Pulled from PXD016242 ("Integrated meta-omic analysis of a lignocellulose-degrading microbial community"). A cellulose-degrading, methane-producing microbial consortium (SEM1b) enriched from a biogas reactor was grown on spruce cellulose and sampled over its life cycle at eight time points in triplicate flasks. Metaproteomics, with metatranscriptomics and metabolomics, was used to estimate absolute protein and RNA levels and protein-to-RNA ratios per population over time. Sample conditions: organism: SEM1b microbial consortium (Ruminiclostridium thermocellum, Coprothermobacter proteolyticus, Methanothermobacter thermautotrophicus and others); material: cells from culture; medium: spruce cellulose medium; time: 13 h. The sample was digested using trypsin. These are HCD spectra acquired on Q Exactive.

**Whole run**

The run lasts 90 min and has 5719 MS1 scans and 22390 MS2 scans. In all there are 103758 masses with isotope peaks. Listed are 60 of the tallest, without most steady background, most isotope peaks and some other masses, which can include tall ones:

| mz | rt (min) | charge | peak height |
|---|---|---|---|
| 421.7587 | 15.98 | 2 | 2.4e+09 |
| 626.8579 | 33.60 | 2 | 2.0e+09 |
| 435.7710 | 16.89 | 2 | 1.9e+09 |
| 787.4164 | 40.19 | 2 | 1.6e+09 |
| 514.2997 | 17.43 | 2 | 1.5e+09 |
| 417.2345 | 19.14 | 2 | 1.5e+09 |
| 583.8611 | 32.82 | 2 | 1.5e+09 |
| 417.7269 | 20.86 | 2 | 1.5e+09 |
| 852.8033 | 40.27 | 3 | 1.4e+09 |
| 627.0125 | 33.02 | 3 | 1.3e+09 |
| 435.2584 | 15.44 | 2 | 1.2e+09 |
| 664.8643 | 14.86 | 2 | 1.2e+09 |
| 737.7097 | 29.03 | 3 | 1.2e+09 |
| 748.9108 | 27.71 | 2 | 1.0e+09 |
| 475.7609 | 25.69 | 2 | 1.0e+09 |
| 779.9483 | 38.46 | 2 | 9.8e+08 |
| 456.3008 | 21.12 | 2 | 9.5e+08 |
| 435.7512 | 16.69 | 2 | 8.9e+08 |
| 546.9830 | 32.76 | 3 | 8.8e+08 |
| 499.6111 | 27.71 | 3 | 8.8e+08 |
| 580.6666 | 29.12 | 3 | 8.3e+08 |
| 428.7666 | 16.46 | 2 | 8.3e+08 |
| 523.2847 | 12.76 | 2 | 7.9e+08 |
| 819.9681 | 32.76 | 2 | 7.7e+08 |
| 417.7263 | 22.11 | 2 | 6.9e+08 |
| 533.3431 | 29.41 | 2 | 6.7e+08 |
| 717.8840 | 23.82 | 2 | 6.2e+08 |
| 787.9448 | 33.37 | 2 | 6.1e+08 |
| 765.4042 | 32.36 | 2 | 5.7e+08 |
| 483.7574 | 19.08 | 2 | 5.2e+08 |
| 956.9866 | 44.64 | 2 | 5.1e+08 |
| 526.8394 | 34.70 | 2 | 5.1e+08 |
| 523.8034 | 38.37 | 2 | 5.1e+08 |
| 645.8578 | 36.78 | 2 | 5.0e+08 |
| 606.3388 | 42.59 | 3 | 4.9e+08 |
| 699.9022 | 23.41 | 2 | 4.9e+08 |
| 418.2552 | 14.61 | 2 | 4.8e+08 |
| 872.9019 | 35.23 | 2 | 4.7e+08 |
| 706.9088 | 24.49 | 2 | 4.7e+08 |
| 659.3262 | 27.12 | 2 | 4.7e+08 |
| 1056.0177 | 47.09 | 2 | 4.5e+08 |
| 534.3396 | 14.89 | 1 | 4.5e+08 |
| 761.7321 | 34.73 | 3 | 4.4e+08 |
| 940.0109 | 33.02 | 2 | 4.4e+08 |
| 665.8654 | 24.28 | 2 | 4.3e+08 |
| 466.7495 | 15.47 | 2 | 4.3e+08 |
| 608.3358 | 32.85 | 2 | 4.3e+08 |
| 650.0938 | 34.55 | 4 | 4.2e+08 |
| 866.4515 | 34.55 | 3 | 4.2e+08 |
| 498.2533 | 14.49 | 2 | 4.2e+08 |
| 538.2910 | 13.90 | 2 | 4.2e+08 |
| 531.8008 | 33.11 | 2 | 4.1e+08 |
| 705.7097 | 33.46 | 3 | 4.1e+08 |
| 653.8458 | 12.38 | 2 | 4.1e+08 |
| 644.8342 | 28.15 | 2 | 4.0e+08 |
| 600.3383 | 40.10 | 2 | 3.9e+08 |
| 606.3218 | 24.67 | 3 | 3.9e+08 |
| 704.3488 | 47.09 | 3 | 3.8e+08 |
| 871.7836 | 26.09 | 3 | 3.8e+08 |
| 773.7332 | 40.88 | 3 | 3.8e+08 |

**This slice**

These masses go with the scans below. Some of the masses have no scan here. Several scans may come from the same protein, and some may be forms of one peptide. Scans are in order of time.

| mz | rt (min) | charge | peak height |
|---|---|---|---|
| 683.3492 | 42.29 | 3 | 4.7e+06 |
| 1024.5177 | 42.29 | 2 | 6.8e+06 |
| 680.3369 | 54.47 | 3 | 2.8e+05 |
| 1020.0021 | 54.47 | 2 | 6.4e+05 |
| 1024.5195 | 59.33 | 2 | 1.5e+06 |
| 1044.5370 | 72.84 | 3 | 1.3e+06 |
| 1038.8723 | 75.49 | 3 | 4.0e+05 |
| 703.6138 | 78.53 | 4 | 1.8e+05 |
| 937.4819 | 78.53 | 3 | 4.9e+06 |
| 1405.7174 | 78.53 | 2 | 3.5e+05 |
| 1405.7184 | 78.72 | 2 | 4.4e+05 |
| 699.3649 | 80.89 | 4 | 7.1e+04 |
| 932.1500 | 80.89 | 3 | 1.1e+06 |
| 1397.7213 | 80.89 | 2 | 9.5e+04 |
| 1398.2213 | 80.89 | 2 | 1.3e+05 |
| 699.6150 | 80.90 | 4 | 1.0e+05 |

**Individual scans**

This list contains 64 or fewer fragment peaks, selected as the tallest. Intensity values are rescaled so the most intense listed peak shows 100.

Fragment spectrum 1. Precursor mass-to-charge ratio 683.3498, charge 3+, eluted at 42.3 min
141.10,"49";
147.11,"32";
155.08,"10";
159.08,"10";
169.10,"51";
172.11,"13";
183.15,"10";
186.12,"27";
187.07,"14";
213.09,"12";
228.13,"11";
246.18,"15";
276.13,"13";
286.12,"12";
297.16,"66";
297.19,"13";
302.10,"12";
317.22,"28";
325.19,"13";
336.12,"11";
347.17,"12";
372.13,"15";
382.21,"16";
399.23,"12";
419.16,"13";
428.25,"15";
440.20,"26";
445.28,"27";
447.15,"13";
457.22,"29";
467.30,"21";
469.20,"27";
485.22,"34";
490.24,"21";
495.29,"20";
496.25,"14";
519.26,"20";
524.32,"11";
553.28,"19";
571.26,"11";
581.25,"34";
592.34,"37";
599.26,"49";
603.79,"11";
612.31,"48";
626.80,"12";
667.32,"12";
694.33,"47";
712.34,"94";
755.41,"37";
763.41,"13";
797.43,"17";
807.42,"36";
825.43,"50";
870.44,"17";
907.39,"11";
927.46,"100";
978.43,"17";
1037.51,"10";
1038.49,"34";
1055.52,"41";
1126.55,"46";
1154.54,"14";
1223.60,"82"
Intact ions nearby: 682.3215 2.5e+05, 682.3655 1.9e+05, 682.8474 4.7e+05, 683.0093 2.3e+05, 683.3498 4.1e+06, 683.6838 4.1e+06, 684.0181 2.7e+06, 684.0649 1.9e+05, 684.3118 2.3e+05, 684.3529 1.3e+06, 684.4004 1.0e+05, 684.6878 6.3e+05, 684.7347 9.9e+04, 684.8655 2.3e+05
Potential peptides:
* C[Carbamidomethyl]GPGLGGILPAQGDYFQAVK (confidence 99%)
Source protein: Pyruvate flavodoxin/ferredoxin oxidoreductase domain protein (Cthe_0866, A3DDS1, Acetivibrio thermocellus)
Peaks accounted for: 927.46 y8, 712.34 b8, 1223.60 y11, 297.16 int. PAQ, 169.10 int. PA, 825.43 b9, 141.10 int. PA-CO, 599.26 b7, 612.31 y11(2+), 694.33 b8-H2O, 1126.55 y10, 1055.52 y9, 592.34 y5, 755.41 y6, 807.42 b9-H2O, 1038.49 y9-NH3, 581.25 b7-H2O, 485.22 b5, 147.11 y1, 457.22 a5, 317.22 y3, 445.28 y4, 469.20 int. PAQGD, 519.26 y9-H2O(2+), 495.29 int. PGLGGI, 870.44 y7, 797.43 a9, 382.21 int. PGLGG, 428.25 y4-NH3, 246.18 y2, 372.13 b4, 276.13 int. FQ, 325.19 int. GPGL, 347.17 int. FQA, 571.26 a7, 336.12 int. GDY, 228.13 int. GLG, 603.79 y11-NH3(2+), 155.08 int. GP, 1037.51 y9-H2O

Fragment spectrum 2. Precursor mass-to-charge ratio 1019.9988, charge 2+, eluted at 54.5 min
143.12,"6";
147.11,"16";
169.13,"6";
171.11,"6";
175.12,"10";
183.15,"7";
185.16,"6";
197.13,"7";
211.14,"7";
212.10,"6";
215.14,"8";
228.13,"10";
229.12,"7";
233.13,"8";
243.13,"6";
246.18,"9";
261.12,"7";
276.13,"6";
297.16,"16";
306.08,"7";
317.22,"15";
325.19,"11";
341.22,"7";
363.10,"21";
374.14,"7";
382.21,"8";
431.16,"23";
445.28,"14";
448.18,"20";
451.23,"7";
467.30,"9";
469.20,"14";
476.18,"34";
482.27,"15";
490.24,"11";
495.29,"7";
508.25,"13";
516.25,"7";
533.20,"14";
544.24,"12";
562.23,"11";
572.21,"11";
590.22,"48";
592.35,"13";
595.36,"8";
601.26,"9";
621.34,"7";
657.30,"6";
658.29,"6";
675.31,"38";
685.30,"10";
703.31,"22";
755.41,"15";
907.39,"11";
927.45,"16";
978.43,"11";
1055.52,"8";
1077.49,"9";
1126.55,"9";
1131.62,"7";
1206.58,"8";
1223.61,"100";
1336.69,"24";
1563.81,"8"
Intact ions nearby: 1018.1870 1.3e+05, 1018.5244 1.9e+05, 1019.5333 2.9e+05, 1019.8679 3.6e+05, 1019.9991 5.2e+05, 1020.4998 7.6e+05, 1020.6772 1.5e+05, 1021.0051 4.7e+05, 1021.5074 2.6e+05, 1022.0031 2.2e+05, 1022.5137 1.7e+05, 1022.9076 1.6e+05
Against scan 1, this peptide measures about 9.04 Da lighter. The peaks in common include that scan's y3, y4, y5, y6, y8, y9, y10 and y11. Shifted by that mass: scan 1's b4 to 363.10, b5 to 476.18, b7 to 590.22, b8 to 703.31.
Potential peptides:
* C[Trioxidation]GPGLGGILPAQGDYFQAVK (confidence 85%)
Source protein: Pyruvate flavodoxin/ferredoxin oxidoreductase domain protein (Cthe_0866, A3DDS1, Acetivibrio thermocellus)
Peaks accounted for: 1223.61 y11, 590.22 b7, 675.31 a8, 476.18 b5, 1336.69 y12, 703.31 b8, 363.10 b4, 448.18 a5, 297.16 int. PAQ, 147.11 y1, 927.45 y8, 755.41 y6, 317.22 y3, 445.28 y4, 469.20 int. PAQGD, 533.20 b6, 592.35 y5, 562.23 a7, 325.19 int. GPGL, 572.21 b7-H2O, 228.13 int. GLG, 685.30 b8-H2O, 1126.55 y10, 246.18 y2, 1206.58 y11-NH3, 382.21 int. PGLGG, 1055.52 y9, 1563.81 y15, 183.15 int. LP-CO, 211.14 int. LP, 306.08 b3, 495.29 int. PGLGGI, 341.22 int. LGGI, 212.10 int. GPG, 276.13 int. FQ, 171.11 int. GL, 143.12 int. GL-CO

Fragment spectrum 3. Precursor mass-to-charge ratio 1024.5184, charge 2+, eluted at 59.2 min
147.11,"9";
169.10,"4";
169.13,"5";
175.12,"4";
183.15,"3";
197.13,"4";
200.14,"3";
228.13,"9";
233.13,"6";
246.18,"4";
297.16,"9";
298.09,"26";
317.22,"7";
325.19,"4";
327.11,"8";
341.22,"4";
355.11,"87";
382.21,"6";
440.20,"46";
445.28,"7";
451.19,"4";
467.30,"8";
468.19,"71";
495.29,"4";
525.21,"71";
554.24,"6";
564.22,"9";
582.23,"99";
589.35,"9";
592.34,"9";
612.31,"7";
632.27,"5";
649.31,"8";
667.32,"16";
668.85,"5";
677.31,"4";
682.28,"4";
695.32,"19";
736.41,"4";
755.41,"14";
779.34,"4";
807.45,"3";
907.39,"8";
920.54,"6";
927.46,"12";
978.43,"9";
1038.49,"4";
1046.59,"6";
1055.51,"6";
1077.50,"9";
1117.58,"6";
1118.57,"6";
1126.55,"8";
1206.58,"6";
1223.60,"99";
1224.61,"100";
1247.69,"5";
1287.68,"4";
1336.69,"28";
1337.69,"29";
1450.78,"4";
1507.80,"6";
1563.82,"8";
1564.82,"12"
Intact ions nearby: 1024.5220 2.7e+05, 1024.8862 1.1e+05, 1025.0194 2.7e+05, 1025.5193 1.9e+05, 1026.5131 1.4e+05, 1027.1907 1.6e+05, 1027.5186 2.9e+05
Same neutral mass as scan 1, at another charge, but 17 min later. The peaks in common include scan 1's y4, y5, y6, y8, y9, y10, y11 and y11(2+).
Potential peptides:
* C[Carbamidomethyl]GPGLGGILPAQGDYFQAVK (confidence 99%)
Source protein: Pyruvate flavodoxin/ferredoxin oxidoreductase domain protein (Cthe_0866, A3DDS1, Acetivibrio thermocellus)
Peaks accounted for: 1224.61 y11 isotope, 1223.60 y11, 1337.69 y12 isotope, 1336.69 y12, 755.41 y6, 927.46 y8, 1564.82 y15 isotope, 228.13 int. GLG, 297.16 int. PAQ, 147.11 y1, 592.34 y5, 1563.82 y15, 1126.55 y10, 445.28 y4, 317.22 y3, 612.31 y11(2+), 1055.51 y9, 382.21 int. PGLGG, 1206.58 y11-NH3, 632.27 int. PAQGDY, 668.85 y12(2+), 1038.49 y9-NH3, 325.19 int. GPGL, 341.22 int. LGGI, 246.18 y2, 495.29 int. PGLGGI

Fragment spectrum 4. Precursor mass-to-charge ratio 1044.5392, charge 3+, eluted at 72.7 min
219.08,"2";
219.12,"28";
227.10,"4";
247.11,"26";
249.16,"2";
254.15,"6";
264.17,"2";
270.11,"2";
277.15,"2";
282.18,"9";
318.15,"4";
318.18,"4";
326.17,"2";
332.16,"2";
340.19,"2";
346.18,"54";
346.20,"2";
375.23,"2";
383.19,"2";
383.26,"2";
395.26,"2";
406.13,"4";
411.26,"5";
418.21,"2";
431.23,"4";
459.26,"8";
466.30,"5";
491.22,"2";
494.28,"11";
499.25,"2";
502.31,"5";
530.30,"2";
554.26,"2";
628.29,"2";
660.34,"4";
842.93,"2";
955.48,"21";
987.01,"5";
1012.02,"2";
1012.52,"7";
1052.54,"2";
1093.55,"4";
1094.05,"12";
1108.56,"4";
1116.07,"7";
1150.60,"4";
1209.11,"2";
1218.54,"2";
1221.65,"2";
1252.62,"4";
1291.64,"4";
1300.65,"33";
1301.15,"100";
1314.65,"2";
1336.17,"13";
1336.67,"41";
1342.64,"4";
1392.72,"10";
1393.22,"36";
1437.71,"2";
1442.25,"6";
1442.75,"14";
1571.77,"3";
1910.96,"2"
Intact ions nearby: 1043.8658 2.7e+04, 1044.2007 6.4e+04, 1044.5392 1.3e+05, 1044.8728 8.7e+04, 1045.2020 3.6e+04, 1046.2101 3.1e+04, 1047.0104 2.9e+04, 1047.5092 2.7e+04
Potential peptides:
* M[Oxidation]VVLAPSSVQ[Deamidated]ELYELTVEAFNIADRYR selected as M+1 (confidence 70%)
* M[Oxidation]VVLAPSSVQELYELTVEAFNIADRYR selected as M+2 (confidence 20%)
The extra dalton could be deamidation or an isotope peak.
Source protein: Pyruvate flavodoxin/ferredoxin oxidoreductase domain protein (Cthe_0866, A3DDS1, Acetivibrio thermocellus)
Fragments explained for the first candidate: 1301.15 y22(2+), 346.18 b3, 1336.67 y23(2+), 1393.22 y24(2+), 219.12 a2, 247.11 b2, 1442.75 y25(2+), 494.28 y3, 282.18 b3-CH4SO, 459.26 b4, 1116.07 y18(2+), 502.31 a5, 466.30 b5-CH4SO, 987.01 y16(2+), 318.18 a3, 1108.56 y9-NH3, 1252.62 y21(2+), 530.30 b5, 395.26 b4-CH4SO, 1209.11 y20(2+), 277.15 int. LY, 332.16 y5-NH3(2+), 249.16 int. LY-CO, 1437.71 y12-NH3, 383.26 int. VVLA

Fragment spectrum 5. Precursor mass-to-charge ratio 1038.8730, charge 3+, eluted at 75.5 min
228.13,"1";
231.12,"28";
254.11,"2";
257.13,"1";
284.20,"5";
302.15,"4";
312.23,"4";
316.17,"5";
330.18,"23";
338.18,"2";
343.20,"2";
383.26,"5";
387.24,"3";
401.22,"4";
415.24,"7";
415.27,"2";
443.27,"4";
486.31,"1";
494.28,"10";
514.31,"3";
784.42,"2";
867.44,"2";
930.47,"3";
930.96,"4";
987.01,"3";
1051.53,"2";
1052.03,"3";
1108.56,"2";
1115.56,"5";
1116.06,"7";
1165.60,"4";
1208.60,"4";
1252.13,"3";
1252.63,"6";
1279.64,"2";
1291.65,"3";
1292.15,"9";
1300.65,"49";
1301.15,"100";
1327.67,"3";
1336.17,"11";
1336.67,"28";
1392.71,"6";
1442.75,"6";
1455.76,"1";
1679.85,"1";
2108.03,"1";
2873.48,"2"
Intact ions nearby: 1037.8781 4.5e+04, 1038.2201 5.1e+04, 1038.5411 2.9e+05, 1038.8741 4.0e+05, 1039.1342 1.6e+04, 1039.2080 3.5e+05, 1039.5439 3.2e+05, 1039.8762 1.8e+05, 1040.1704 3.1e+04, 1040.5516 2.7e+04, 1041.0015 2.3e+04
Potential peptides:
* MVVLAPSSVQELYELTVEAFNIADRYR selected as M+1 (confidence 99%)
Source protein: Pyruvate flavodoxin/ferredoxin oxidoreductase domain protein (Cthe_0866, A3DDS1, Acetivibrio thermocellus)
Peaks accounted for: 1301.15 y22(2+) isotope, 1300.65 y22(2+), 1336.67 y11-NH3, 231.12 b2, 330.18 b3, 1336.17 y23(2+), 494.28 y3, 1292.15 y22-NH3(2+), 1116.06 y18(2+) isotope, 1392.71 y24(2+), 1252.63 y21(2+) isotope, 284.20 int. VLA, 1115.56 y18(2+), 383.26 int. VVLA, 443.27 b4, 312.23 int. VVL, 930.96 y15(2+) isotope, 1208.60 y20(2+), 1052.03 y17(2+) isotope, 1291.65 y22-H2O(2+), 987.01 y16(2+), 1252.13 y21(2+), 514.31 b5, 930.47 y15(2+), 1327.67 y23-NH3(2+), 415.27 a4, 1108.56 y9-NH3, 784.42 y13(2+), 338.18 y2, 1051.53 y17(2+), 486.31 a5, 1679.85 y14-NH3, 228.13 int. VQ

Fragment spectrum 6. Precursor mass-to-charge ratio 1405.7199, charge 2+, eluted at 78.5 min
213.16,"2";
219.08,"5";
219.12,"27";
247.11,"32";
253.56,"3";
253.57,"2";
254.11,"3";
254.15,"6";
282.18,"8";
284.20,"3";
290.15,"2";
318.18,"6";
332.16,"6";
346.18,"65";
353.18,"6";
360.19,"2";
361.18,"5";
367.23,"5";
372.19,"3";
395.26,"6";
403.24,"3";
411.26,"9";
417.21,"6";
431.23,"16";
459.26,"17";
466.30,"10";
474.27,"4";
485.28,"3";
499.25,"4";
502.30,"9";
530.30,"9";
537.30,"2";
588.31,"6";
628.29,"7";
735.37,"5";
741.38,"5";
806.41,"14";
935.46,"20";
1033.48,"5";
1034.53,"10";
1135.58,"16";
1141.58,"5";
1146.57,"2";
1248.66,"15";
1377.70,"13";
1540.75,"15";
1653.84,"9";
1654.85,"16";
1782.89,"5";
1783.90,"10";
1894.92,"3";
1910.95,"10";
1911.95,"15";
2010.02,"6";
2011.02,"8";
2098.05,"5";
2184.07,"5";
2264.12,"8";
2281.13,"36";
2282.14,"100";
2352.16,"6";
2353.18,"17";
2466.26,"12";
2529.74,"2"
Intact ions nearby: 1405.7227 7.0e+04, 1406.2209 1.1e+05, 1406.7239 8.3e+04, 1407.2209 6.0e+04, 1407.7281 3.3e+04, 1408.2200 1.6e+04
Potential peptides:
* M[Oxidation]VVLAPSSVQELYELTVEAFNIADR (confidence 99%)
Source protein: Pyruvate flavodoxin/ferredoxin oxidoreductase domain protein (Cthe_0866, A3DDS1, Acetivibrio thermocellus)
Peaks accounted for: 346.18 b3, 2281.13 y20, 247.11 b2, 219.12 a2, 935.46 y8, 2353.18 y21 isotope, 459.26 b4, 1654.85 y14 isotope, 1135.58 y10, 1248.66 y11, 1540.75 y13, 1911.95 y16 isotope, 806.41 y7, 1377.70 y12, 1034.53 y9, 1783.90 y15 isotope, 1910.95 y16, 466.30 b5-CH4SO, 502.30 a5, 530.30 b5, 1653.84 y14, 2011.02 y17 isotope, 2264.12 y20-NH3, 282.18 b3-CH4SO, 628.29 int. PSSVQE, 2352.16 y21, 588.31 y5, 2010.02 y17, 395.26 b4-CH4SO, 318.18 a3, 361.18 y3, 1782.89 y15, 735.37 y6, 2184.07 y19, 474.27 y4, 499.25 int. PSSVQ, 284.20 int. VLA, 290.15 y2, 213.16 int. VL

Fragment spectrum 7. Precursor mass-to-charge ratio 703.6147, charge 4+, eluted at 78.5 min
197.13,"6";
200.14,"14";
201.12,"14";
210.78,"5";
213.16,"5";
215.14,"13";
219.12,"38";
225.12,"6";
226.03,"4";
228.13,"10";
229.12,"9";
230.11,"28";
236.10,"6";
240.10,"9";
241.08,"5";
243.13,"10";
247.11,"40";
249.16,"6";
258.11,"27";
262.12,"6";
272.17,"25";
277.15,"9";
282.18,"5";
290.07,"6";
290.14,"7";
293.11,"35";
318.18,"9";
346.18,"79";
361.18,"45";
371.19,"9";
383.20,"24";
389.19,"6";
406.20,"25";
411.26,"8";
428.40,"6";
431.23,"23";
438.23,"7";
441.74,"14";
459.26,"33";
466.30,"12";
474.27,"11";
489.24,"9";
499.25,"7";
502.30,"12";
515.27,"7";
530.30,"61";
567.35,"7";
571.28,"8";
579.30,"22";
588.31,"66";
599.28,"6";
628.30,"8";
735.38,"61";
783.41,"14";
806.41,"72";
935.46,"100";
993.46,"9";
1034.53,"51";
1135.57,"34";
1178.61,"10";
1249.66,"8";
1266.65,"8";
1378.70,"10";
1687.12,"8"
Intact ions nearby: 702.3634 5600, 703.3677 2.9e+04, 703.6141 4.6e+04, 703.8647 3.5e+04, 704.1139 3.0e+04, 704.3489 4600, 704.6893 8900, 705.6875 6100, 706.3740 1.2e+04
Potential peptides:
* M[Oxidation]VVLAPSSVQELYELTVEAFNIADR selected as M+1 (confidence 99%)
Source protein: Pyruvate flavodoxin/ferredoxin oxidoreductase domain protein (Cthe_0866, A3DDS1, Acetivibrio thermocellus)
Peaks accounted for: 935.46 y8, 346.18 b3, 806.41 y7, 588.31 y5, 530.30 b5, 735.38 y6, 1034.53 y9, 361.18 y3, 247.11 b2, 219.12 a2, 293.11 int. YE, 1135.57 y10, 459.26 b4, 230.11 int. QE-CO, 258.11 int. QE, 406.20 int. ELY, 200.14 int. VQ-CO, 201.12 int. TV, 783.41 b8-H2O, 215.14 int. LT, 502.30 a5, 466.30 b5-CH4SO, 474.27 y4, 243.13 int. EL, 228.13 int. VQ, 371.19 int. QEL, 229.12 int. VE, 240.10 int. QE-H2O, 318.18 a3, 277.15 int. LY, 571.28 y5-NH3, 628.30 int. PSSVQE, 499.25 int. PSSVQ, 290.14 y2, 197.13 int. LT-H2O, 249.16 int. LY-CO, 225.12 int. EL-H2O, 262.12 int. FN, 282.18 b3-CH4SO, 213.16 int. VL

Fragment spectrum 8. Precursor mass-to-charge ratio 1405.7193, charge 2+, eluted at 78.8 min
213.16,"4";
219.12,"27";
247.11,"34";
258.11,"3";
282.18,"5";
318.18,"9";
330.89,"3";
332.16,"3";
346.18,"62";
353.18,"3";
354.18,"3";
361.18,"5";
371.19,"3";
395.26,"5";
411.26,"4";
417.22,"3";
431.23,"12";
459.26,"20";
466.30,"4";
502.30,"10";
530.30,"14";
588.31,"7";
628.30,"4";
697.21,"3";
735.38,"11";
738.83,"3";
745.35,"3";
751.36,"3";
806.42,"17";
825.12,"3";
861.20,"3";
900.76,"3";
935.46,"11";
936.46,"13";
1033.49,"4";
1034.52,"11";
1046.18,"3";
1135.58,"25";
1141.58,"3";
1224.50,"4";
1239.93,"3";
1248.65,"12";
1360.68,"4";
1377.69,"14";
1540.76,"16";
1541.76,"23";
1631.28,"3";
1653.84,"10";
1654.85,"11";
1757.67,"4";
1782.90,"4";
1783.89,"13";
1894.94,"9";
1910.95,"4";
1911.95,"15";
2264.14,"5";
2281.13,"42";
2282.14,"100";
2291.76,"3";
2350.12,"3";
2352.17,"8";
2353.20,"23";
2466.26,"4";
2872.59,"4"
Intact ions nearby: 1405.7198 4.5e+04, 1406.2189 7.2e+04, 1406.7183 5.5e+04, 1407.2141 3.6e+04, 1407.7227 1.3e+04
The same precursor as scan 6 and at about the same time. The peaks in common include scan 6's y11, y12, y13, y14, y15, y16, y20 and y21.
Potential peptides:
* M[Oxidation]VVLAPSSVQELYELTVEAFNIADR (confidence 99%)
Source protein: Pyruvate flavodoxin/ferredoxin oxidoreductase domain protein (Cthe_0866, A3DDS1, Acetivibrio thermocellus)
Peaks accounted for: 2282.14 y20 isotope, 346.18 b3, 2281.13 y20, 247.11 b2, 219.12 a2, 1135.58 y10, 1541.76 y13 isotope, 459.26 b4, 806.42 y7, 1540.76 y13, 1377.69 y12, 530.30 b5, 1248.65 y11, 1654.85 y14 isotope, 935.46 y8, 1034.52 y9, 735.38 y6, 502.30 a5, 1653.84 y14, 318.18 a3, 2352.17 y21, 588.31 y5, 395.26 b4-CH4SO, 282.18 b3-CH4SO, 361.18 y3, 466.30 b5-CH4SO, 628.30 int. PSSVQE, 1910.95 y16, 1782.90 y15, 213.16 int. VL, 1360.68 y12-NH3, 371.19 int. QEL, 258.11 int. QE, 353.18 int. QEL-H2O

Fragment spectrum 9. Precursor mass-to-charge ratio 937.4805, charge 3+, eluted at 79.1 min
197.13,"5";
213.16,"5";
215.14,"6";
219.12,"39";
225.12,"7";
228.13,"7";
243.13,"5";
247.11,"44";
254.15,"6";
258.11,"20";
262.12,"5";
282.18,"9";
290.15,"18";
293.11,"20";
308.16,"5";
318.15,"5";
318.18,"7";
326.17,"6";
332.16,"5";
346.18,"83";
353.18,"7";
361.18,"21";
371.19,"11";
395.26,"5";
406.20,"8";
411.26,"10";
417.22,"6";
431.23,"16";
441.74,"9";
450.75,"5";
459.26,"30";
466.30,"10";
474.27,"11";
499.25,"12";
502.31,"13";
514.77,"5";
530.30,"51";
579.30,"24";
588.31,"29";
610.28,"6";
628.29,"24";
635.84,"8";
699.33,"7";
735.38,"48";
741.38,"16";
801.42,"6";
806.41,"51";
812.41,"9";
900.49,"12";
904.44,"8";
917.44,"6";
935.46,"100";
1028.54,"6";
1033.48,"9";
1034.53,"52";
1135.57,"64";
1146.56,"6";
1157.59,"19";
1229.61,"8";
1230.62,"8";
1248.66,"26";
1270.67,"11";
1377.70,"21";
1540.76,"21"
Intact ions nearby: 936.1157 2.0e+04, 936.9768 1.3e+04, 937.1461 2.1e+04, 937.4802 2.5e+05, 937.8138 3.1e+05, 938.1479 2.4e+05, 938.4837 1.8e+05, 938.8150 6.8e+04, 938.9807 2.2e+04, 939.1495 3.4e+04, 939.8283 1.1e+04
The same neutral mass as scan 8, at another charge and at about the same time. Shared peaks include that scan's y6, y7, y8, y9, y10, y11, y12 and y13.
Potential peptides:
* M[Oxidation]VVLAPSSVQELYELTVEAFNIADR (confidence 99%)
Source protein: Pyruvate flavodoxin/ferredoxin oxidoreductase domain protein (Cthe_0866, A3DDS1, Acetivibrio thermocellus)
Peaks accounted for: 935.46 y8, 346.18 b3, 1135.57 y10, 1034.53 y9, 530.30 b5, 806.41 y7, 735.38 y6, 247.11 b2, 219.12 a2, 459.26 b4, 588.31 y5, 1248.66 y11, 628.29 int. PSSVQE, 1377.70 y12, 361.18 y3, 1540.76 y13, 293.11 int. YE, 258.11 int. QE, 1157.59 b11, 290.15 y2, 502.31 a5, 499.25 int. PSSVQ, 900.49 b9, 474.27 y4, 1270.67 b12, 371.19 int. QEL, 466.30 b5-CH4SO, 282.18 b3-CH4SO, 406.20 int. ELY, 353.18 int. QEL-H2O, 318.18 a3, 225.12 int. EL-H2O, 228.13 int. VQ, 917.44 y8-H2O, 1028.54 b10, 801.42 b8, 215.14 int. LT, 243.13 int. EL, 262.12 int. FN, 395.26 b4-CH4SO, 213.16 int. VL, 197.13 int. LT-H2O

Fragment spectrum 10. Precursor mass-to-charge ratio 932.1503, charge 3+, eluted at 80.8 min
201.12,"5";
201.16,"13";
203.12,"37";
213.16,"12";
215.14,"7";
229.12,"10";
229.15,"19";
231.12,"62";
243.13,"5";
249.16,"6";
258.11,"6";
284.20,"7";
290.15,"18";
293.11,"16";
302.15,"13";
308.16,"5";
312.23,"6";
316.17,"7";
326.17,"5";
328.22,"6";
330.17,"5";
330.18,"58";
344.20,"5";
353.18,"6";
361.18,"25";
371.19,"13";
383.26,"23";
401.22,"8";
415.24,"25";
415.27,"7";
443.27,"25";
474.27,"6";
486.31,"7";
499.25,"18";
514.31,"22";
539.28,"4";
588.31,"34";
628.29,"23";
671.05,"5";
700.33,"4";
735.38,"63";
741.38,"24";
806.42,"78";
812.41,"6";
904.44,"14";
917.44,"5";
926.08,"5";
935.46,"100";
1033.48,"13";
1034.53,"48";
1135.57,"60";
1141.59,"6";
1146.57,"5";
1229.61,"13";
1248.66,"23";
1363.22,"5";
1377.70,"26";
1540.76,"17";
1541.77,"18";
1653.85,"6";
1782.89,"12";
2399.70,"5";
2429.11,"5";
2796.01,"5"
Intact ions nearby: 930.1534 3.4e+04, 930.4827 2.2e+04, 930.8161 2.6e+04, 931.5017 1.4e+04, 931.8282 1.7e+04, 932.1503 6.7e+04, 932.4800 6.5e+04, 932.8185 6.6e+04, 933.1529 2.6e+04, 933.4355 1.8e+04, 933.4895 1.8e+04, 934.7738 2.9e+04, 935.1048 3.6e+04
Relative to scan 9, this peptide measures about 15.99 Da lighter. Shared peaks include that scan's y6, y7, y8, y9, y10, y11, y12 and y13. Shifted by that mass: that scan's b2 to 231.12, b3 to 330.18, b4 to 443.27, b5 to 514.31, b11 to 1141.59.
Potential peptides:
* MVVLAPSSVQELYELTVEAFNIADR (confidence 99%)
Source protein: Pyruvate flavodoxin/ferredoxin oxidoreductase domain protein (Cthe_0866, A3DDS1, Acetivibrio thermocellus)
Peaks accounted for: 935.46 y8, 806.42 y7, 735.38 y6, 231.12 b2, 1135.57 y10, 330.18 b3, 1034.53 y9, 203.12 a2, 588.31 y5, 1377.70 y12, 361.18 y3, 443.27 b4, 383.26 int. VVLA, 1248.66 y11, 628.29 int. PSSVQE, 514.31 b5, 290.15 y2, 499.25 int. PSSVQ, 1541.77 y13 isotope, 1540.76 y13, 293.11 int. YE, 371.19 int. QEL, 213.16 int. VL, 1782.89 y15, 229.12 int. VE, 284.20 int. VLA, 486.31 a5, 215.14 int. LT, 415.27 a4, 258.11 int. QE, 474.27 y4, 353.18 int. QEL-H2O, 1653.85 y14, 1141.59 b11, 312.23 int. VVL, 330.17 int. TVE, 243.13 int. EL, 201.12 int. TV, 917.44 y8-H2O

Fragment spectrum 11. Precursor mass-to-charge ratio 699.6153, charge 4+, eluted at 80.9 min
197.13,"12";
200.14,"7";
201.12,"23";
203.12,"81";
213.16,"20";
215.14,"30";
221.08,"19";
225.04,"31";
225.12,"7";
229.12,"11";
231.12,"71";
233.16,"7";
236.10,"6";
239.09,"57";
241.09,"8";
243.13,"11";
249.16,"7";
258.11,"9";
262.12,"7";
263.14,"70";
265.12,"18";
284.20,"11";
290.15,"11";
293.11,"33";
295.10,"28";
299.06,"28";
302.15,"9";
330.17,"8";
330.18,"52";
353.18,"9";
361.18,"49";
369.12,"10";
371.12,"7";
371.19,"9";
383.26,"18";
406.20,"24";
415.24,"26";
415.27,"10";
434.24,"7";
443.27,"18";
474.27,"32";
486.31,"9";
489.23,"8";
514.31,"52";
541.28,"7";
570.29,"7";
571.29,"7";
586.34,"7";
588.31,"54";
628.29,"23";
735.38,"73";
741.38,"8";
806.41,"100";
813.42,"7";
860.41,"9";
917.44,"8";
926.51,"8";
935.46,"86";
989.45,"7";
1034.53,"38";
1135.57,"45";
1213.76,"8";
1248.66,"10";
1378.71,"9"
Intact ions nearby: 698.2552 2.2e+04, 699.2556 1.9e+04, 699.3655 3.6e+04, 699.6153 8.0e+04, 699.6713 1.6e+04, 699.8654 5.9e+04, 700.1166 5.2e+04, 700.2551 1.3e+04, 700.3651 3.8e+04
Potential peptides:
* MVVLAPSSVQELYELTVEAFNIADR selected as M+1 (confidence 98%)
Source protein: Pyruvate flavodoxin/ferredoxin oxidoreductase domain protein (Cthe_0866, A3DDS1, Acetivibrio thermocellus)
Peaks accounted for: 806.41 y7, 935.46 y8, 203.12 a2, 735.38 y6, 231.12 b2, 588.31 y5, 330.18 b3, 514.31 b5, 361.18 y3, 1135.57 y10, 1034.53 y9, 293.11 int. YE, 474.27 y4, 215.14 int. LT, 406.20 int. ELY, 201.12 int. TV, 628.29 int. PSSVQE, 213.16 int. VL, 443.27 b4, 265.12 int. YE-CO, 383.26 int. VVLA, 197.13 int. LT-H2O, 229.12 int. VE, 290.15 y2, 243.13 int. EL, 284.20 int. VLA, 1248.66 y11, 415.27 a4, 258.11 int. QE, 353.18 int. QEL-H2O, 371.19 int. QEL, 486.31 a5, 917.44 y8-H2O, 330.17 int. TVE, 225.12 int. EL-H2O, 262.12 int. FN

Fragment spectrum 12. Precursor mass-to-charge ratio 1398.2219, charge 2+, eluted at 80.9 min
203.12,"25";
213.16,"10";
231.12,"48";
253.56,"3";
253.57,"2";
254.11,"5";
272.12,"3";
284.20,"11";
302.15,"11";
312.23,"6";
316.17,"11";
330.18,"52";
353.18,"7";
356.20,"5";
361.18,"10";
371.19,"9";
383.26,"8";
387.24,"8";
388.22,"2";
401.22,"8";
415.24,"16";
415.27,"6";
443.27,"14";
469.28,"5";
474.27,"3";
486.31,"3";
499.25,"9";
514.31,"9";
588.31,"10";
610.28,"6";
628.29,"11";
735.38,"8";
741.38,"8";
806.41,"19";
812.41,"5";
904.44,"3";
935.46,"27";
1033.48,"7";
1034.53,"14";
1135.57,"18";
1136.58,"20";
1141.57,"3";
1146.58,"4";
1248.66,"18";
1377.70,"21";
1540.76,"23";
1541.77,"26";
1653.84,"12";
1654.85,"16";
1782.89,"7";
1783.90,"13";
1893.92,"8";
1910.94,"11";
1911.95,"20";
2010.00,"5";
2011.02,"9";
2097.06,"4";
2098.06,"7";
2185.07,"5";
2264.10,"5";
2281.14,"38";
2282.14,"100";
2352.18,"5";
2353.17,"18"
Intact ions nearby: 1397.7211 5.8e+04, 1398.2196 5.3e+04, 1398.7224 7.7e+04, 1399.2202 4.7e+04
Potential peptides:
* MVVLAPSSVQELYELTVEAFNIADR selected as M+1 (confidence 99%)
Source protein: Pyruvate flavodoxin/ferredoxin oxidoreductase domain protein (Cthe_0866, A3DDS1, Acetivibrio thermocellus)
Peaks accounted for: 2282.14 y20 isotope, 330.18 b3, 231.12 b2, 2281.14 y20, 935.46 y8, 1541.77 y13 isotope, 203.12 a2, 1540.76 y13, 1377.70 y12, 1911.95 y16 isotope, 1136.58 y10 isotope, 806.41 y7, 2353.17 y21 isotope, 1135.57 y10, 1248.66 y11, 1654.85 y14 isotope, 443.27 b4, 1034.53 y9, 1783.90 y15 isotope, 1653.84 y14, 284.20 int. VLA, 1910.94 y16, 628.29 int. PSSVQE, 213.16 int. VL, 361.18 y3, 588.31 y5, 2011.02 y17 isotope, 499.25 int. PSSVQ, 371.19 int. QEL, 514.31 b5, 383.26 int. VVLA, 1893.92 y16-NH3, 735.38 y6, 1782.89 y15, 353.18 int. QEL-H2O, 2098.06 y18 isotope, 415.27 a4, 312.23 int. VVL, 2010.00 y17, 254.11 int. PSS-H2O, 2352.18 y21, 2264.10 y20-NH3, 2097.06 y18, 474.27 y4, 486.31 a5, 272.12 int. PSS

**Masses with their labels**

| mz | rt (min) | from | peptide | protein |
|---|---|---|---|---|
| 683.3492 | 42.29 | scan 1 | C[Carbamidomethyl]GPGLGGILPAQGDYFQAVK | Pyruvate flavodoxin/ferredoxin oxidoreductase domain protein (A3DDS1) |
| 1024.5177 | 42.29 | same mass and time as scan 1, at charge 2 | C[Carbamidomethyl]GPGLGGILPAQGDYFQAVK | Pyruvate flavodoxin/ferredoxin oxidoreductase domain protein (A3DDS1) |
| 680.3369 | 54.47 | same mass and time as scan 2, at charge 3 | C[Trioxidation]GPGLGGILPAQGDYFQAVK | Pyruvate flavodoxin/ferredoxin oxidoreductase domain protein (A3DDS1) |
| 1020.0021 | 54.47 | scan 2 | C[Trioxidation]GPGLGGILPAQGDYFQAVK | Pyruvate flavodoxin/ferredoxin oxidoreductase domain protein (A3DDS1) |
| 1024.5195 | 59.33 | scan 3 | C[Carbamidomethyl]GPGLGGILPAQGDYFQAVK | Pyruvate flavodoxin/ferredoxin oxidoreductase domain protein (A3DDS1) |
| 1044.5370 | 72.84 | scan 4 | M[Oxidation]VVLAPSSVQ[Deamidated]ELYELTVEAFNIADRYR selected as M+1 (uncertain) | Pyruvate flavodoxin/ferredoxin oxidoreductase domain protein (A3DDS1) |
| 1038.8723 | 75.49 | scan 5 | MVVLAPSSVQELYELTVEAFNIADRYR selected as M+1 | Pyruvate flavodoxin/ferredoxin oxidoreductase domain protein (A3DDS1) |
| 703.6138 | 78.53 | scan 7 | M[Oxidation]VVLAPSSVQELYELTVEAFNIADR selected as M+1 | Pyruvate flavodoxin/ferredoxin oxidoreductase domain protein (A3DDS1) |
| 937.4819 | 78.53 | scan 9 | M[Oxidation]VVLAPSSVQELYELTVEAFNIADR | Pyruvate flavodoxin/ferredoxin oxidoreductase domain protein (A3DDS1) |
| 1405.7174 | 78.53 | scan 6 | M[Oxidation]VVLAPSSVQELYELTVEAFNIADR | Pyruvate flavodoxin/ferredoxin oxidoreductase domain protein (A3DDS1) |
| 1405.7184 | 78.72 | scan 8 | M[Oxidation]VVLAPSSVQELYELTVEAFNIADR | Pyruvate flavodoxin/ferredoxin oxidoreductase domain protein (A3DDS1) |
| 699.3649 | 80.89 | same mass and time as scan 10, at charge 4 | MVVLAPSSVQELYELTVEAFNIADR | Pyruvate flavodoxin/ferredoxin oxidoreductase domain protein (A3DDS1) |
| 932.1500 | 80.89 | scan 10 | MVVLAPSSVQELYELTVEAFNIADR | Pyruvate flavodoxin/ferredoxin oxidoreductase domain protein (A3DDS1) |
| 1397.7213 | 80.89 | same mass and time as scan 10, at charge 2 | MVVLAPSSVQELYELTVEAFNIADR | Pyruvate flavodoxin/ferredoxin oxidoreductase domain protein (A3DDS1) |
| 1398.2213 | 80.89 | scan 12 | MVVLAPSSVQELYELTVEAFNIADR selected as M+1 | Pyruvate flavodoxin/ferredoxin oxidoreductase domain protein (A3DDS1) |
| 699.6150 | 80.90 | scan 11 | MVVLAPSSVQELYELTVEAFNIADR selected as M+1 | Pyruvate flavodoxin/ferredoxin oxidoreductase domain protein (A3DDS1) |

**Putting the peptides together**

- Scans 1, 2, 3, 4, 5, 6, 7, 8, 9, 10, 11 and 12: 3 peptides of Pyruvate flavodoxin/ferredoxin oxidoreductase domain protein (Cthe_0866, A3DDS1, Acetivibrio thermocellus). These scans cover residues 102-121 and 130-156 of its 346 residues.